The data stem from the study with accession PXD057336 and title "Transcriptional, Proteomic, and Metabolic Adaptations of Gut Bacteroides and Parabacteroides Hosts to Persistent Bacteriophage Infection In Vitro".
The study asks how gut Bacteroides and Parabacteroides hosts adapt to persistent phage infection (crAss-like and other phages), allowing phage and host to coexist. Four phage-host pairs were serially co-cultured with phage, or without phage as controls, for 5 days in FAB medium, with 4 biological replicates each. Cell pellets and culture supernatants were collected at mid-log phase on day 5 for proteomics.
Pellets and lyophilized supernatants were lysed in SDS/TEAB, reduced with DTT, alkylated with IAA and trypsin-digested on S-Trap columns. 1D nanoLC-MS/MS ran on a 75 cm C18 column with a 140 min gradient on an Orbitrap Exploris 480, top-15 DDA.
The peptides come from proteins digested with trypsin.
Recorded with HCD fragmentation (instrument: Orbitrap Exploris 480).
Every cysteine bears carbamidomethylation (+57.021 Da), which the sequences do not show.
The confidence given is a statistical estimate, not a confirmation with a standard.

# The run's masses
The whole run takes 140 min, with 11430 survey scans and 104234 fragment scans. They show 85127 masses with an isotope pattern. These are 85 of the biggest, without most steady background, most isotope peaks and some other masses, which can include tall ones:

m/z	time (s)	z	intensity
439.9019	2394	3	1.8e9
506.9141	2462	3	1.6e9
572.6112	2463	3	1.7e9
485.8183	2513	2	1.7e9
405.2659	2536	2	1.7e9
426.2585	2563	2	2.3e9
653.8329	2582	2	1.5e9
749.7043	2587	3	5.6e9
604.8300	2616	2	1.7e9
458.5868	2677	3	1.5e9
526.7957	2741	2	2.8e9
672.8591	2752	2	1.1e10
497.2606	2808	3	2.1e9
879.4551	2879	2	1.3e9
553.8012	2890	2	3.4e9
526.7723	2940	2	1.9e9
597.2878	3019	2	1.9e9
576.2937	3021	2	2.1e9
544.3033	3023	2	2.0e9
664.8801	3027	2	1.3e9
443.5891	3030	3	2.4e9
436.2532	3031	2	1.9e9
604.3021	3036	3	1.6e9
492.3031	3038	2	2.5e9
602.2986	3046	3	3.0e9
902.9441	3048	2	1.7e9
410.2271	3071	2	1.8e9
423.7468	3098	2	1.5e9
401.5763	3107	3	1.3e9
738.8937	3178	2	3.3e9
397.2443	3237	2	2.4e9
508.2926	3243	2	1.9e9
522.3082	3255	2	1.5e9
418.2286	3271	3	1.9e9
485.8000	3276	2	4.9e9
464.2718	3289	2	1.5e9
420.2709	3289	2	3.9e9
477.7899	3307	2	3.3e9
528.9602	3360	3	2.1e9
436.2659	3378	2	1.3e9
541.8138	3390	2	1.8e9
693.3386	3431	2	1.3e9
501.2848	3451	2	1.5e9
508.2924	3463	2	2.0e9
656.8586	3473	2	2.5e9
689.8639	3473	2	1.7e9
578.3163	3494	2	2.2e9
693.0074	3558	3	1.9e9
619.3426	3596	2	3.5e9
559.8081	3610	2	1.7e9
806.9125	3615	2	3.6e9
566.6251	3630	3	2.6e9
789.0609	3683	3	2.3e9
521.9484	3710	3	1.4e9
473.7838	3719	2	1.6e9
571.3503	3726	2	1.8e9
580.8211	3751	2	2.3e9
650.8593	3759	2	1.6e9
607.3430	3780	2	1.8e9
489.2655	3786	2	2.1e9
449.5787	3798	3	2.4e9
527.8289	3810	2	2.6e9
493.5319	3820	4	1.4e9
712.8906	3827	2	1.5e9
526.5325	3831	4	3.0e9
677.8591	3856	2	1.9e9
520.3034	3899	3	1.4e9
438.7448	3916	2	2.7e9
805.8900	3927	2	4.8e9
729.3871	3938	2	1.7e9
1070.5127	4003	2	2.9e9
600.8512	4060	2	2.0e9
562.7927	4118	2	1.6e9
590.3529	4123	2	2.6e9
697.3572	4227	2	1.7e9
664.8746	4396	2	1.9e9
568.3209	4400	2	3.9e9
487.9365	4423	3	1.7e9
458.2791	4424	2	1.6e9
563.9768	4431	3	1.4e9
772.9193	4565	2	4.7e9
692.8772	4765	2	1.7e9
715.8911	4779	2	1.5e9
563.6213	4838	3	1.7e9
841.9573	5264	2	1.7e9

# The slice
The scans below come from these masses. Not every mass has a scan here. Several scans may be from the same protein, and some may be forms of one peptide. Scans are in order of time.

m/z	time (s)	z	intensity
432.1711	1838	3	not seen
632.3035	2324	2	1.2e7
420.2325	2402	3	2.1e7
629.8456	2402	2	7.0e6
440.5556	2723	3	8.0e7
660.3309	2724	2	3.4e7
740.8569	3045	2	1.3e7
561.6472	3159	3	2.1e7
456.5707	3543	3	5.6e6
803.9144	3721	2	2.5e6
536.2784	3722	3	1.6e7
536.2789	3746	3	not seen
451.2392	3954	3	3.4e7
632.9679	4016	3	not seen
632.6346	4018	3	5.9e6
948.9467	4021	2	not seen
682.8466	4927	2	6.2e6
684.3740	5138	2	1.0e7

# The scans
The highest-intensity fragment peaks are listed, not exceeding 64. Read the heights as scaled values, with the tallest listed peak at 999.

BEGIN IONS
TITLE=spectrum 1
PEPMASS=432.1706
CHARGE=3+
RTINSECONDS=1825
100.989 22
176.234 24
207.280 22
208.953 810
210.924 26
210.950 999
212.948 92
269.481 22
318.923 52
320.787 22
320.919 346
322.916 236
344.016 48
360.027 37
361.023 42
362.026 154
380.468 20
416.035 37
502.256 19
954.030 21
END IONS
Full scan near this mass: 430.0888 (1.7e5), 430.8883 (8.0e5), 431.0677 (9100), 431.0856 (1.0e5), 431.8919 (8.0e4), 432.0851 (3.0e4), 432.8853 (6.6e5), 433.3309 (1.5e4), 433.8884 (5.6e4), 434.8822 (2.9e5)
Peptide call: unidentified

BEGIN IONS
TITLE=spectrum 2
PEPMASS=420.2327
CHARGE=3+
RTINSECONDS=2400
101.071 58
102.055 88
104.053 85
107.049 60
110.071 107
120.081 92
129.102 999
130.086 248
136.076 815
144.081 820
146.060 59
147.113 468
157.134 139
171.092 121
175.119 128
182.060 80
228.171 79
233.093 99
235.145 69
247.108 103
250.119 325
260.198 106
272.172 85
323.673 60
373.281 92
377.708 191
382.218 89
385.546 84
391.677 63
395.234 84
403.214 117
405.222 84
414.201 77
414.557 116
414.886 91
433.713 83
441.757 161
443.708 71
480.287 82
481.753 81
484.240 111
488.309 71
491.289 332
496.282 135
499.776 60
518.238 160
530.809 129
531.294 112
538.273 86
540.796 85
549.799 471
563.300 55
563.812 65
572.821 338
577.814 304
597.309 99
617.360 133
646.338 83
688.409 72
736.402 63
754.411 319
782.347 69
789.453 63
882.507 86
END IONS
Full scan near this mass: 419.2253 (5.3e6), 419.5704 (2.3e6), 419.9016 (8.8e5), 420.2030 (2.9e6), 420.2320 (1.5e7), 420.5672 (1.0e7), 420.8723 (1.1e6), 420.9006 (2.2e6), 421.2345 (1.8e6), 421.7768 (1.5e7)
Peptide call: NYVKHEDLLK
Estimated probability: 99%
Identified fragments: E immonium 102.06, H immonium 110.07, y1-H2O 129.10, y1-NH3 130.09, Y immonium 136.08, y1 147.11, a2 250.12, y2 260.20, y3 373.28, y6^2 377.71, y9^3 382.22, precursor-NH3^3 414.56, y7^2 441.76, b7^2 443.71, y4 488.31, y8^2 491.29, y9-H2O^2 563.81, y9^2 572.82, y5 617.36, y6-H2O 736.40, y6 754.41, y7 882.51

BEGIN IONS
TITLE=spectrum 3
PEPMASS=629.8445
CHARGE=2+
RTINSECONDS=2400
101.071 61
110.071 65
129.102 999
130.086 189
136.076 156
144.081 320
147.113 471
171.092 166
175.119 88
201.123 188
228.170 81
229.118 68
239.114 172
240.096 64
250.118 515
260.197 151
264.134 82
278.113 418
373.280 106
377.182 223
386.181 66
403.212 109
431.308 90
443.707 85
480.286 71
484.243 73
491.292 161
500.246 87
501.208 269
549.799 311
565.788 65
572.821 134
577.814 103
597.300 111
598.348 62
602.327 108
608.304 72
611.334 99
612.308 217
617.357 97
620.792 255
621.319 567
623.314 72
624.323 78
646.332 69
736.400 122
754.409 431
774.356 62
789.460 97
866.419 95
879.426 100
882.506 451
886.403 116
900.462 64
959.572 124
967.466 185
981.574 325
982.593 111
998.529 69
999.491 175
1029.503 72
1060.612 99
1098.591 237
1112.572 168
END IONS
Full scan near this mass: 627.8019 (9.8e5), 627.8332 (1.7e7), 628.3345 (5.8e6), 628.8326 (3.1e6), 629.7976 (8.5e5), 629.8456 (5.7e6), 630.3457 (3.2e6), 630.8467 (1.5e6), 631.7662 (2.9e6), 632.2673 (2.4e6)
The same neutral mass as scan 2, in a different charge state and at about the same time. Recurring here: that scan's y1, y2, y3, y5, y6, y7, y8^2 and y9^2.
Peptide call: NYVKHEDLLK
Estimated probability: 99%
Identified fragments: H immonium 110.07, y1-H2O 129.10, y1-NH3 130.09, Y immonium 136.08, y1 147.11, DL-CO internal 201.12, VK internal 228.17, DL internal 229.12, a2 250.12, y2 260.20, b2 278.11, y3 373.28, b3 377.18, b7^2 443.71, y8^2 491.29, b8^2 500.25, y9^2 572.82, y5 617.36, b5-H2O 624.32, y6-H2O 736.40, y6 754.41, y7 882.51, b7 886.40, y8 981.57, b8 999.49, b9 1112.57
Probable second peptide in the scan: QYTGYKDMPR, charge 2, m/z 629.80; its peaks: y1 175.12, y3 403.21, y5 646.33, y7 866.42, y8 967.47

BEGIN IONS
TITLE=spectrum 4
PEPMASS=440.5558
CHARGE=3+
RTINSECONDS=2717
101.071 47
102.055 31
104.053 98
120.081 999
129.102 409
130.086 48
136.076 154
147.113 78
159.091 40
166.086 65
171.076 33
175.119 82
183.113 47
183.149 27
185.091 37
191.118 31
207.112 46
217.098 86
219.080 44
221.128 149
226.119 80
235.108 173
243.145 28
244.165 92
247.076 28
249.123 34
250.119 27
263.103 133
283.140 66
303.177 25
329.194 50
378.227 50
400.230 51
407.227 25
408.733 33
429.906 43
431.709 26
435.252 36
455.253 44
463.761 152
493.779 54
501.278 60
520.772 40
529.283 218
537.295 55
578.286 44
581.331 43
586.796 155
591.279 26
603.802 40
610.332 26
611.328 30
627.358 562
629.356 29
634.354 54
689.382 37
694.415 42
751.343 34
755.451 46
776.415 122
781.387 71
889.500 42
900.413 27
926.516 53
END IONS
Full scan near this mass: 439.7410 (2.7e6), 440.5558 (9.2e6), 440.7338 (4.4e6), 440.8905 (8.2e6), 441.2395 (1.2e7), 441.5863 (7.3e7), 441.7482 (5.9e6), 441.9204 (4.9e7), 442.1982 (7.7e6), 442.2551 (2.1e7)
Peptide call: FDMGNKPNLQR
Estimated probability: 99%
Identified fragments: Q immonium 101.07, M immonium 104.05, F immonium 120.08, y1 175.12, DM-CO internal 219.08, a2 235.11, NK internal 243.15, DM internal 247.08, b2 263.10, y2 303.18, y6^2 378.23, y7^2 435.25, y8-NH3^2 455.25, y8^2 463.76, y9-NH3^2 520.77, y9^2 529.28, y10-NH3^2 578.29, y10^2 586.80, y5-NH3 610.33, y5 627.36, y6 755.45, y8 926.52

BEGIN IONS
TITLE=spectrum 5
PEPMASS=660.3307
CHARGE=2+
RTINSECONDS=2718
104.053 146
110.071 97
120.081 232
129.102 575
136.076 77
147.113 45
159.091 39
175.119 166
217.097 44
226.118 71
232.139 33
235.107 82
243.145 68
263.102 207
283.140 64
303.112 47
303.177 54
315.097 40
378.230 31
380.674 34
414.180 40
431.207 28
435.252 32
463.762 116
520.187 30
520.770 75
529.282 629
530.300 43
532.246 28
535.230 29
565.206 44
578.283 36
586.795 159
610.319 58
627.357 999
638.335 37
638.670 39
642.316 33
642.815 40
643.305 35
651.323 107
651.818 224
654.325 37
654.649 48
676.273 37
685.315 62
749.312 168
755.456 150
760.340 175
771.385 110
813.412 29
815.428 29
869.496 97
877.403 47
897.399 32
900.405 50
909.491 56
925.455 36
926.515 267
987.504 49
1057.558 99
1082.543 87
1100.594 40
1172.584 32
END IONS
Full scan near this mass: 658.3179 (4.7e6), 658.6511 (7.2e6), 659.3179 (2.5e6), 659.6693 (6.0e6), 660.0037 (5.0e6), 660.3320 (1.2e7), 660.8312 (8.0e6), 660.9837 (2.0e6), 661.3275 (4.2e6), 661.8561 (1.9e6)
Same neutral mass as scan 4, at another charge and at about the same time. Shared peaks include that scan's y5, y6, y6^2, y7^2, y8, y8^2, y9^2 and y10^2.
Peptide call: FDMGNKPNLQR
Estimated probability: 99%
Identified fragments: M immonium 104.05, F immonium 120.08, y1 175.12, a2 235.11, b2 263.10, MGN internal 303.11, y2 303.18, y6^2 378.23, MGNK internal 431.21, y7^2 435.25, y8^2 463.76, y9-NH3^2 520.77, y9^2 529.28, y4 530.30, b5 565.21, y10-NH3^2 578.28, y10^2 586.80, y5 627.36, precursor-H2O^2 651.32, precursor-NH3^2 651.82, b6-NH3 676.27, y6 755.46, y7 869.50, y8-NH3 909.49, y8 926.52, y9 1057.56, y10 1172.58
Probable second peptide in the scan: KNDLTGSVTAIKPDEM[+15.9949]NK, charge 3, m/z 659.67; its peaks: y1 147.11, b2 243.15, y6 749.31, b8 815.43, y7 877.40, b10 987.50, b11 1100.59

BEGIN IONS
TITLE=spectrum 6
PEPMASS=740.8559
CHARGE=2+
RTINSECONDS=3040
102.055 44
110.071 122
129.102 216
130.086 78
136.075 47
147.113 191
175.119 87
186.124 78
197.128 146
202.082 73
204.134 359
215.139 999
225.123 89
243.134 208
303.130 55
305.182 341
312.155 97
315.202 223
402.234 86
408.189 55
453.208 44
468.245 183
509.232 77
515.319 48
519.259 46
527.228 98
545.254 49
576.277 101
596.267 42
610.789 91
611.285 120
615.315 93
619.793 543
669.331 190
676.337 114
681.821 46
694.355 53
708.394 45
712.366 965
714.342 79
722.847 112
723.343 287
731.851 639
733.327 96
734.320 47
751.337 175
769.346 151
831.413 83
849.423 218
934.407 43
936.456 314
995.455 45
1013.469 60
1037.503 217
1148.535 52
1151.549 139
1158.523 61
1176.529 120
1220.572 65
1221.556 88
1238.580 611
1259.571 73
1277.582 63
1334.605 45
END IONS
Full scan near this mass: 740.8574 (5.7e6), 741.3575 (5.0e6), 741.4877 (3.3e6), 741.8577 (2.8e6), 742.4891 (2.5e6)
Peptide call: no reliable match

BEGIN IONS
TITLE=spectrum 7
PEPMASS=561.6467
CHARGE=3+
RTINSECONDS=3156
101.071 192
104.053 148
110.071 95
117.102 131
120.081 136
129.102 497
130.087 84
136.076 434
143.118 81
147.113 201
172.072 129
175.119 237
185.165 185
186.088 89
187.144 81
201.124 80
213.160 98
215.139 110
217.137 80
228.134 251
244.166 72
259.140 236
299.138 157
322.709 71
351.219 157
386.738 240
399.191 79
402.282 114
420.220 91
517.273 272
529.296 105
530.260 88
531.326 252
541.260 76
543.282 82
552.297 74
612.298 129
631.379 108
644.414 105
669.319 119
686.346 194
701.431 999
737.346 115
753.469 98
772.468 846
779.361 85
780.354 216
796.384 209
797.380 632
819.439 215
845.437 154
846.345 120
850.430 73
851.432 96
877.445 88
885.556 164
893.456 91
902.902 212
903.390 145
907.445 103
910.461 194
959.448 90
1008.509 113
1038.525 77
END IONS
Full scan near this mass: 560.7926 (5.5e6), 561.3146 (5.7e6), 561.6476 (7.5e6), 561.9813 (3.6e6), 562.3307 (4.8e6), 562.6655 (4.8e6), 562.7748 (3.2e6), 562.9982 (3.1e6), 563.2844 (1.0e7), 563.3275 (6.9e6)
Peptide call: [-17.0265]-QATKEAGEIAGLTVRR
Estimated probability: 99%
Identified fragments: Q immonium 101.07, y1 175.12, y5^2 322.71, y6^2 351.22, y7^2 386.74, y4 531.33, b5 541.26, b6 612.30, y5 644.41, b7 669.32, y6 701.43, y7 772.47, b8-H2O 780.35, y8 885.56

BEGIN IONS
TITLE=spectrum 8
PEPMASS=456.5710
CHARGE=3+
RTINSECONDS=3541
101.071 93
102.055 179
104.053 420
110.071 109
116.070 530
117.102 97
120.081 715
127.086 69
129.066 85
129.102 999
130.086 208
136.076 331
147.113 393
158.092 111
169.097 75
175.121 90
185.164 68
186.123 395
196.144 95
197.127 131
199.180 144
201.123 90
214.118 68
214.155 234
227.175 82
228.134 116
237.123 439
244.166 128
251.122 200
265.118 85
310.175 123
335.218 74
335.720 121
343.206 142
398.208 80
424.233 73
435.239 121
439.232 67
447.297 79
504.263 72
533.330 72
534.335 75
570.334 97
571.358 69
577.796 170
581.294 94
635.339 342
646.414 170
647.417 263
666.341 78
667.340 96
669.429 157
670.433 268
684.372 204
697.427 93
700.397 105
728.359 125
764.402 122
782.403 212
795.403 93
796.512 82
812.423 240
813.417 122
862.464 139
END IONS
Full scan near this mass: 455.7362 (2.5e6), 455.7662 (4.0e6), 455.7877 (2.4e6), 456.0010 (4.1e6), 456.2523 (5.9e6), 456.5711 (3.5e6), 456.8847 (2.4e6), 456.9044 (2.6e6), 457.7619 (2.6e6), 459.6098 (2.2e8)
Peptide call: NVFDKESLLM[+15.9949]R
Estimated probability: 95%
Identified fragments: E immonium 102.06, M immonium 104.05, F immonium 120.08, y1-NH3 158.09, y1 175.12, a2 186.12, b2 214.12, y3 435.24, y8^2 504.26, y5-CH4SO 571.36, y9^2 577.80, y6-CH4SO 700.40, y6 764.40

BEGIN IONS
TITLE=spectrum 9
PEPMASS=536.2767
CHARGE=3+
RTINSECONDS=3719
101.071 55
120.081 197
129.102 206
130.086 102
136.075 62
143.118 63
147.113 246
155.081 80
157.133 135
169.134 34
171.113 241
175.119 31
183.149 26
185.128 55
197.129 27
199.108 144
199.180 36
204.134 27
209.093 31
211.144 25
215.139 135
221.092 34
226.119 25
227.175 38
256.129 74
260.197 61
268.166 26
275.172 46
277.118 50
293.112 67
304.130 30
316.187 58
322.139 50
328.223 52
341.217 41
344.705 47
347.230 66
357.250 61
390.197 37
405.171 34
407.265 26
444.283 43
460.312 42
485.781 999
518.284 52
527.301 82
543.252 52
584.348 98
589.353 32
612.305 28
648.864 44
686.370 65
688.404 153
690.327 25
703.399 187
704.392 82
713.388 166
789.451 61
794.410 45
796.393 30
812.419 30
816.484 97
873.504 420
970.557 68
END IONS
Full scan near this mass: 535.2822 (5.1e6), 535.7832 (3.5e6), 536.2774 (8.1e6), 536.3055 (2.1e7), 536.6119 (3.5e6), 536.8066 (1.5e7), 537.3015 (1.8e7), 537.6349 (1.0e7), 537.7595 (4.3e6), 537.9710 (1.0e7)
Peptide call: NKDGQFQTPFSPLK
Estimated probability: 99%
Identified fragments: Q immonium 101.07, F immonium 120.08, y1-H2O 129.10, y1-NH3 130.09, y1 147.11, b2-NH3 226.12, y2 260.20, y6^2 344.71, y3 357.25, y4 444.28, b5 543.25, y6 688.40, b6 690.33, y7 789.45
Probable second peptide in the scan: TPGLNELSIK, charge 2, m/z 536.31; its peaks: b2 199.11, b3 256.13, y3 347.23, y4 460.31, y5 589.35, y6 703.40, b8 812.42, y7 816.48, y8 873.50, y9 970.56

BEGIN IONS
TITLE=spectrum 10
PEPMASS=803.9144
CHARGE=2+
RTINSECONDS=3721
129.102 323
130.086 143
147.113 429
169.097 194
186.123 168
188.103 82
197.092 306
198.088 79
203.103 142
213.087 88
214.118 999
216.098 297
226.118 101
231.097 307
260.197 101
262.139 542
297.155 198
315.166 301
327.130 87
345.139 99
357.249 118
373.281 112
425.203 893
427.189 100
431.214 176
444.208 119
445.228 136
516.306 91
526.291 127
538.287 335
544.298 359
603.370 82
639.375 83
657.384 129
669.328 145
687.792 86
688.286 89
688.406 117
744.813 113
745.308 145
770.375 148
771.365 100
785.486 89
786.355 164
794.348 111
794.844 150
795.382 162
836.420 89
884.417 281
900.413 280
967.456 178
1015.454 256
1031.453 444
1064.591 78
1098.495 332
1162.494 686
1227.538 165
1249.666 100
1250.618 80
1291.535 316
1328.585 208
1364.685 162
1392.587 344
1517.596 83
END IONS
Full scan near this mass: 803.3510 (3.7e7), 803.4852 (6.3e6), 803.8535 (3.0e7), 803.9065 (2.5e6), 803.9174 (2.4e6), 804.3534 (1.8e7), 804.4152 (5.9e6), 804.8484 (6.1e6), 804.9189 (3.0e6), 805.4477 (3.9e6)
The same neutral mass as scan 9, in a different charge state and at about the same time. The peaks in common include that scan's y1, y2, y3 and y6.
Peptide call: NKDGQFQTPFSPLK
Estimated probability: 90%
Identified fragments: y1-H2O 129.10, y1-NH3 130.09, y1 147.11, b2-NH3 226.12, y2 260.20, y3 357.25, y6 688.41, y9 1064.59, y11 1249.67, y12 1364.69
Probable second peptide in the scan: VNTEMM[+15.9949]NTMIYDK, charge 2, m/z 803.35; its peaks: b2 214.12, y2 262.14, b3 315.17, y3 425.20, b4 444.21, y4 538.29, y5 669.33, y6 770.38, y7 884.42, y8 1031.45, y9 1162.49, y10 1291.54, y11 1392.59

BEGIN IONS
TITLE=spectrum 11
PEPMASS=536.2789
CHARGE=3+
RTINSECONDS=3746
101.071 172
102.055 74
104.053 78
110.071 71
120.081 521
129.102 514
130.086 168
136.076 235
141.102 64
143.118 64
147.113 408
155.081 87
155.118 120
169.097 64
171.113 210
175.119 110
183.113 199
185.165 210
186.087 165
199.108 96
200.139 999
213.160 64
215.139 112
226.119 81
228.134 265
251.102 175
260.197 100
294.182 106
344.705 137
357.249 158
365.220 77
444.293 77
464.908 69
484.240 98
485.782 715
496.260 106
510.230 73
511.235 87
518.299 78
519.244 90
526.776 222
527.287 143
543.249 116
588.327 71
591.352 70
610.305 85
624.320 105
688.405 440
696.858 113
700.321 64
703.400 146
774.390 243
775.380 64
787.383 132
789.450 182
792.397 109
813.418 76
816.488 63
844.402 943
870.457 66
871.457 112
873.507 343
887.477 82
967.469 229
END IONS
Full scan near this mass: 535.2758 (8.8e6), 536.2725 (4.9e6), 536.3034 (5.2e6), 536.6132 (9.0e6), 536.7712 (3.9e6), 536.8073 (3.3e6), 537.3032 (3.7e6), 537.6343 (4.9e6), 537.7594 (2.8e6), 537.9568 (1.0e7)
Same neutral mass as scan 10, at another charge and at about the same time. Recurring here: scan 10's y1, y2, y3 and y6.
Peptide call: NKDGQFQTPFSPLK
Estimated probability: 99%
Identified fragments: Q immonium 101.07, F immonium 120.08, y1-H2O 129.10, y1-NH3 130.09, y1 147.11, b2-NH3 226.12, y2 260.20, y6^2 344.71, y3 357.25, b5 543.25, y5 591.35, y6 688.41, y7 789.45
Probable second peptide in the scan: NLGYQMAFK, charge 2, m/z 536.27; its peaks: b2 228.13, y2 294.18, y3 365.22, y4 496.26, y5 624.32, y6 787.38, y7 844.40

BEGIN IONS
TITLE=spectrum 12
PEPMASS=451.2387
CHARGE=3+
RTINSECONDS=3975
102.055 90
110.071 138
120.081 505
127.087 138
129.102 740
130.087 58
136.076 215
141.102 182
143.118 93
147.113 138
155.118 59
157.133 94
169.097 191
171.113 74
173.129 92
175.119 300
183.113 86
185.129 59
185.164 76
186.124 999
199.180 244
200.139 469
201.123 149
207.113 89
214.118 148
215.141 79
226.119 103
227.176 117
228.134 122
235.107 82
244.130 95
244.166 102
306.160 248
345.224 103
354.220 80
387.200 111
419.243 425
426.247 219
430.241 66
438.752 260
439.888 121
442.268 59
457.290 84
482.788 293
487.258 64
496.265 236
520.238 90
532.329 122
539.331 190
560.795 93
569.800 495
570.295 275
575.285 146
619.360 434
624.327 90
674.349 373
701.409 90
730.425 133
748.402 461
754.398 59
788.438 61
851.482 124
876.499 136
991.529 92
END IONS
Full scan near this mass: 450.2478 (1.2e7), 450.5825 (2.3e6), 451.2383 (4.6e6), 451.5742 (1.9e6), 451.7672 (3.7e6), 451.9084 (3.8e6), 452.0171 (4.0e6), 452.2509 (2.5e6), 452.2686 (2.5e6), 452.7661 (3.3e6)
Compared with scan 8, the neutral mass is about 16.00 Da lighter. The peaks in common include that scan's b2 and y1. Shifted by that mass, divided by the ion's charge: that scan's y3 to 419.24, y6 to 748.40, y8^2 to 496.27, y9^2 to 569.80.
Peptide call: NVFDKESLLMR
Estimated probability: 99%
Identified fragments: E immonium 102.06, F immonium 120.08, SL-CO internal 173.13, y1 175.12, SL-H2O internal 183.11, a2 186.12, LL-CO internal 199.18, SL internal 201.12, b2 214.12, LL internal 227.18, DK internal 244.13, y2 306.16, y3 419.24, y7-NH3^2 430.24, y7^2 438.75, y8-H2O^2 487.26, y8^2 496.27, FDKE internal 520.24, y4 532.33, y9-H2O^2 560.80, y9^2 569.80, y5 619.36, y6 748.40, y7 876.50, y8 991.53

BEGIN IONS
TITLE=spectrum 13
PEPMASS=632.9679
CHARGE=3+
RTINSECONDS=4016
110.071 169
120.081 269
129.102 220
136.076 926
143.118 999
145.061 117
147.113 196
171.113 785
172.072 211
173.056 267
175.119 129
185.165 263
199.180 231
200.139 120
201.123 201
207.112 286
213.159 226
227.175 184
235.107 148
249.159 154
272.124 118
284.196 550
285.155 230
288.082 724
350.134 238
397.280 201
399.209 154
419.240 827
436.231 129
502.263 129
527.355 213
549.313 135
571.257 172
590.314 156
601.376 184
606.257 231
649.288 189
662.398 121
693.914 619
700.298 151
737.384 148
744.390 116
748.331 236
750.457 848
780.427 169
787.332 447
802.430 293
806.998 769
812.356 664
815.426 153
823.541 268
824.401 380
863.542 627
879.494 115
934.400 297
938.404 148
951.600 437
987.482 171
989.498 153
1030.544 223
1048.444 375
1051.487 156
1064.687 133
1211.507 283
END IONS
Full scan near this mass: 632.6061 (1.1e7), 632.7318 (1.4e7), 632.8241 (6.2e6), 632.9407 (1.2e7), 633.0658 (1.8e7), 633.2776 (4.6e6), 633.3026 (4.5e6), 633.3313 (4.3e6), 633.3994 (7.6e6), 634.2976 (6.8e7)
Peptide call: GIHPEDYPYSFSNEIK as its M+1 isotope
Estimated probability: 99%
Identified fragments: H immonium 110.07, F immonium 120.08, y1-H2O 129.10, Y immonium 136.08, a2 143.12, y1 147.11, b2 171.11, b10-H2O^2 571.26, y5 590.31, b6 649.29, y6 737.38, b7 812.36, y8 987.48

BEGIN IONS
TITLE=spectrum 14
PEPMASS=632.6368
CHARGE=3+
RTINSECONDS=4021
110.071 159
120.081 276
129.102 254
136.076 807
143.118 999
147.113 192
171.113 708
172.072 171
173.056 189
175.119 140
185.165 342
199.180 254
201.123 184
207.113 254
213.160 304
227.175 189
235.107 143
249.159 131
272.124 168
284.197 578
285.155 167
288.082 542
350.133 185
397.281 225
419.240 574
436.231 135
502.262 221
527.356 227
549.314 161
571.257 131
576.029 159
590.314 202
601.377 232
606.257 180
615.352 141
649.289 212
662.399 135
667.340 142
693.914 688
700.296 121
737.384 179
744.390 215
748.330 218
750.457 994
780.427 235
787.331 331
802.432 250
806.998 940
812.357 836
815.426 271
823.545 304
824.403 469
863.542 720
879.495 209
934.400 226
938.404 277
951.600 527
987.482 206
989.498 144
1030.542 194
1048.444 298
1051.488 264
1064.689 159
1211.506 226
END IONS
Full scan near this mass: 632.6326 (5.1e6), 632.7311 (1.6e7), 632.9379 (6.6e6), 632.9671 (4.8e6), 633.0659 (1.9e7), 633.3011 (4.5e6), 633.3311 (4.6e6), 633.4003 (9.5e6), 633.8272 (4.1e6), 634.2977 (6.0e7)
Peptide call: GIHPEDYPYSFSNEIK
Estimated probability: 90%
Identified fragments: H immonium 110.07, F immonium 120.08, y1-H2O 129.10, Y immonium 136.08, a2 143.12, y1 147.11, b2 171.11, b10-H2O^2 571.26, y5 590.31, b6 649.29, y6 737.38, b7 812.36, y8 987.48
Probable second peptide in the scan: DGDIGNIYNFSEGDHSR, charge 3, m/z 632.61; its peaks: b2 173.06, y1 175.12, b3 288.08, y6 700.30, y7 787.33, y8 934.40, y9 1048.44, y10 1211.51

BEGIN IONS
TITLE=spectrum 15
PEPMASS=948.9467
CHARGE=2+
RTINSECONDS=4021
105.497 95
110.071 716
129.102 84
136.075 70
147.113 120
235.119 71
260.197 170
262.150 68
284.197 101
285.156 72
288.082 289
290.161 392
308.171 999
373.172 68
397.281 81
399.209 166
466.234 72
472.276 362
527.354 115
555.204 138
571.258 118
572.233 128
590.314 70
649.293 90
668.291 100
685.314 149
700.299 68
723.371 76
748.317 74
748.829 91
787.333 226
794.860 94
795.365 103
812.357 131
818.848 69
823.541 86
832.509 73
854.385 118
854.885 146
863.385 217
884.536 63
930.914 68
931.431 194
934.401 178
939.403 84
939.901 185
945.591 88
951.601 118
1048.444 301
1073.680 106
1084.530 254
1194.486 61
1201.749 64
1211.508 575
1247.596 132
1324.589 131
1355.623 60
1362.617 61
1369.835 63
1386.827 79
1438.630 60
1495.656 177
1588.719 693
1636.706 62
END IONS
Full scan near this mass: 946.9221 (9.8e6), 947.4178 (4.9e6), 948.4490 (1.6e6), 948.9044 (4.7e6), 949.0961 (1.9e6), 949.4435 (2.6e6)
Peptide call: GIHPEDYPYSFSNEIK as its M+1 isotope
Estimated probability: 99%
Identified fragments: H immonium 110.07, y1-H2O 129.10, Y immonium 136.08, y1 147.11, HP internal 235.12, y2 260.20, b3-H2O 290.16, b3 308.17, y5 590.31, b6 649.29, y13^2 794.86, y13^2 13C 795.37, b7 812.36, b14^2 818.85, y14-H2O^2 854.39, y14-NH3^2 854.89, y14^2 863.39, y9 1084.53, y10 1247.60, y11 1362.62, y13 1588.72

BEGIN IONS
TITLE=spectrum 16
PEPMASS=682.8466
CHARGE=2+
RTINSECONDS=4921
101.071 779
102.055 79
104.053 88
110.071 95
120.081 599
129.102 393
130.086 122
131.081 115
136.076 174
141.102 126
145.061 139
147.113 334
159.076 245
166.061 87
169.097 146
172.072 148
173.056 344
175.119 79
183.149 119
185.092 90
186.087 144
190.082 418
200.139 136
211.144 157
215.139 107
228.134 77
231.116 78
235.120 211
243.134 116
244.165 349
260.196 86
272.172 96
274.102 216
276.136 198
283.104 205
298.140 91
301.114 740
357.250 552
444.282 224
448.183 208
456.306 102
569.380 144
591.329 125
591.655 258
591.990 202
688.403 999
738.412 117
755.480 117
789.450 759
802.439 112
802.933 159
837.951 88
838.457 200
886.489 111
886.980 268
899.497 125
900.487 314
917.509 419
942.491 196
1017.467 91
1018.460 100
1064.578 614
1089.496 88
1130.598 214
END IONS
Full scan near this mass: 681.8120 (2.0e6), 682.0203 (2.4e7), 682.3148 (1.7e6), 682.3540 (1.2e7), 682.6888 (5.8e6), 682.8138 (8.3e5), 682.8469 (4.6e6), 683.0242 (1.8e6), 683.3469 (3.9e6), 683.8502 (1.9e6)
Against scan 9, the neutral mass is about 242.13 Da lighter. The peaks in common include scan 9's y1, y2, y3, y4, y6 and y7. Moved by the same mass: that scan's b5 to 301.11 (b3 here).
Peptide call: DGQFQTPFSPLK
Estimated probability: 99%
Identified fragments: Q immonium 101.07, F immonium 120.08, y1-H2O 129.10, y1-NH3 130.09, a2 145.06, y1 147.11, b2 173.06, PL-CO internal 183.15, SP internal 185.09, GQ internal 186.09, PL internal 211.14, y2 260.20, QF internal 276.14, b3-H2O 283.10, b3 301.11, y3 357.25, y4 444.28, b4 448.18, y6 688.40, y7 789.45, y8-H2O 899.50, y8-NH3 900.49, y8 917.51, y9 1064.58

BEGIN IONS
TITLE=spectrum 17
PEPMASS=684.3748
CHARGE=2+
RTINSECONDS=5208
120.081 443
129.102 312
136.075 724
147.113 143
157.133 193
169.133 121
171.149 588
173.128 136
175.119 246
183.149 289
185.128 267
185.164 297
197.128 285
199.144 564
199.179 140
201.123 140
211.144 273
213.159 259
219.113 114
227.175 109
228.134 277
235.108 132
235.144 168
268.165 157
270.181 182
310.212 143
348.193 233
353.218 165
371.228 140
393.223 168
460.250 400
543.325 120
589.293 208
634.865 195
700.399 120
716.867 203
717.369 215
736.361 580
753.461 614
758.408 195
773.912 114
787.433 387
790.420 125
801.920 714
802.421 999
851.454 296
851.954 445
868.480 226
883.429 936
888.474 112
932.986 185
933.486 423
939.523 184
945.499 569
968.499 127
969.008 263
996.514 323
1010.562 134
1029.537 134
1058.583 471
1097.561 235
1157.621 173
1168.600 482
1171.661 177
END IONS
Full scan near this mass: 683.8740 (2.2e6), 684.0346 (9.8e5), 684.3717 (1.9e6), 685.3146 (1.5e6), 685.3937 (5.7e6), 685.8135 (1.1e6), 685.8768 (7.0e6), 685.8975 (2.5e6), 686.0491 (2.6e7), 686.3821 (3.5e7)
Peptide call: none found
Seems to contain ions of: VVATLFFEPSTR, charge 2, m/z 683.87; its peaks: y1 175.12, b2 199.14, b3 270.18, b4 371.23, y4 460.25, y5 589.29, y6 736.36, y7 883.43, y8 996.51, y9 1097.56, y10 1168.60

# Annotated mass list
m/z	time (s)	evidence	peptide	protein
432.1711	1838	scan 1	unassigned	-
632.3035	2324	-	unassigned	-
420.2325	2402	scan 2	NYVKHEDLLK	Glycoside hydrolase family 92 protein (A0AB37M7C1)
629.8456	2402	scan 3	NYVKHEDLLK	Glycoside hydrolase family 92 protein (A0AB37M7C1)
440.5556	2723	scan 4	FDMGNKPNLQR	Glycoside hydrolase family 92 protein (A0AB37M7C1)
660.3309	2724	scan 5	FDMGNKPNLQR	Glycoside hydrolase family 92 protein (A0AB37M7C1)
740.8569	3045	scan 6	unassigned	-
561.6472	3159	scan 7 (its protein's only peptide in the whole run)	[-17.0265]-QATKEAGEIAGLTVRR	dnaK (rests on one peptide)
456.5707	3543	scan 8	NVFDKESLLM[+15.9949]R	Glycoside hydrolase family 92 protein (A0AB37M7C1)
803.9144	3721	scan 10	NKDGQFQTPFSPLK	Glycoside hydrolase family 92 protein (A0AB37M7C1)
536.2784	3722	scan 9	NKDGQFQTPFSPLK	Glycoside hydrolase family 92 protein (A0AB37M7C1)
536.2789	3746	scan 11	NKDGQFQTPFSPLK	Glycoside hydrolase family 92 protein (A0AB37M7C1)
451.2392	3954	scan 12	NVFDKESLLMR	Glycoside hydrolase family 92 protein (A0AB37M7C1)
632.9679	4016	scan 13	GIHPEDYPYSFSNEIK as its M+1 isotope	Glycoside hydrolase family 92 protein (A0AB37M7C1)
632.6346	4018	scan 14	GIHPEDYPYSFSNEIK	Glycoside hydrolase family 92 protein (A0AB37M7C1)
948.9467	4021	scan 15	GIHPEDYPYSFSNEIK as its M+1 isotope	Glycoside hydrolase family 92 protein (A0AB37M7C1)
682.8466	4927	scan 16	DGQFQTPFSPLK	Glycoside hydrolase family 92 protein (A0AB37M7C1)
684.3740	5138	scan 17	unassigned	-

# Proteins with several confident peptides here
- Scans 2, 3, 4, 5, 8, 9, 10, 11, 12, 13, 14, 15 and 16: 6 peptides of Glycoside hydrolase family 92 protein (DWZ32_19150, A0AB37M7C1, Bacteroides intestinalis). These scans cover residues 500-510, 513-526, 716-725 and 731-757 of its 759 residues.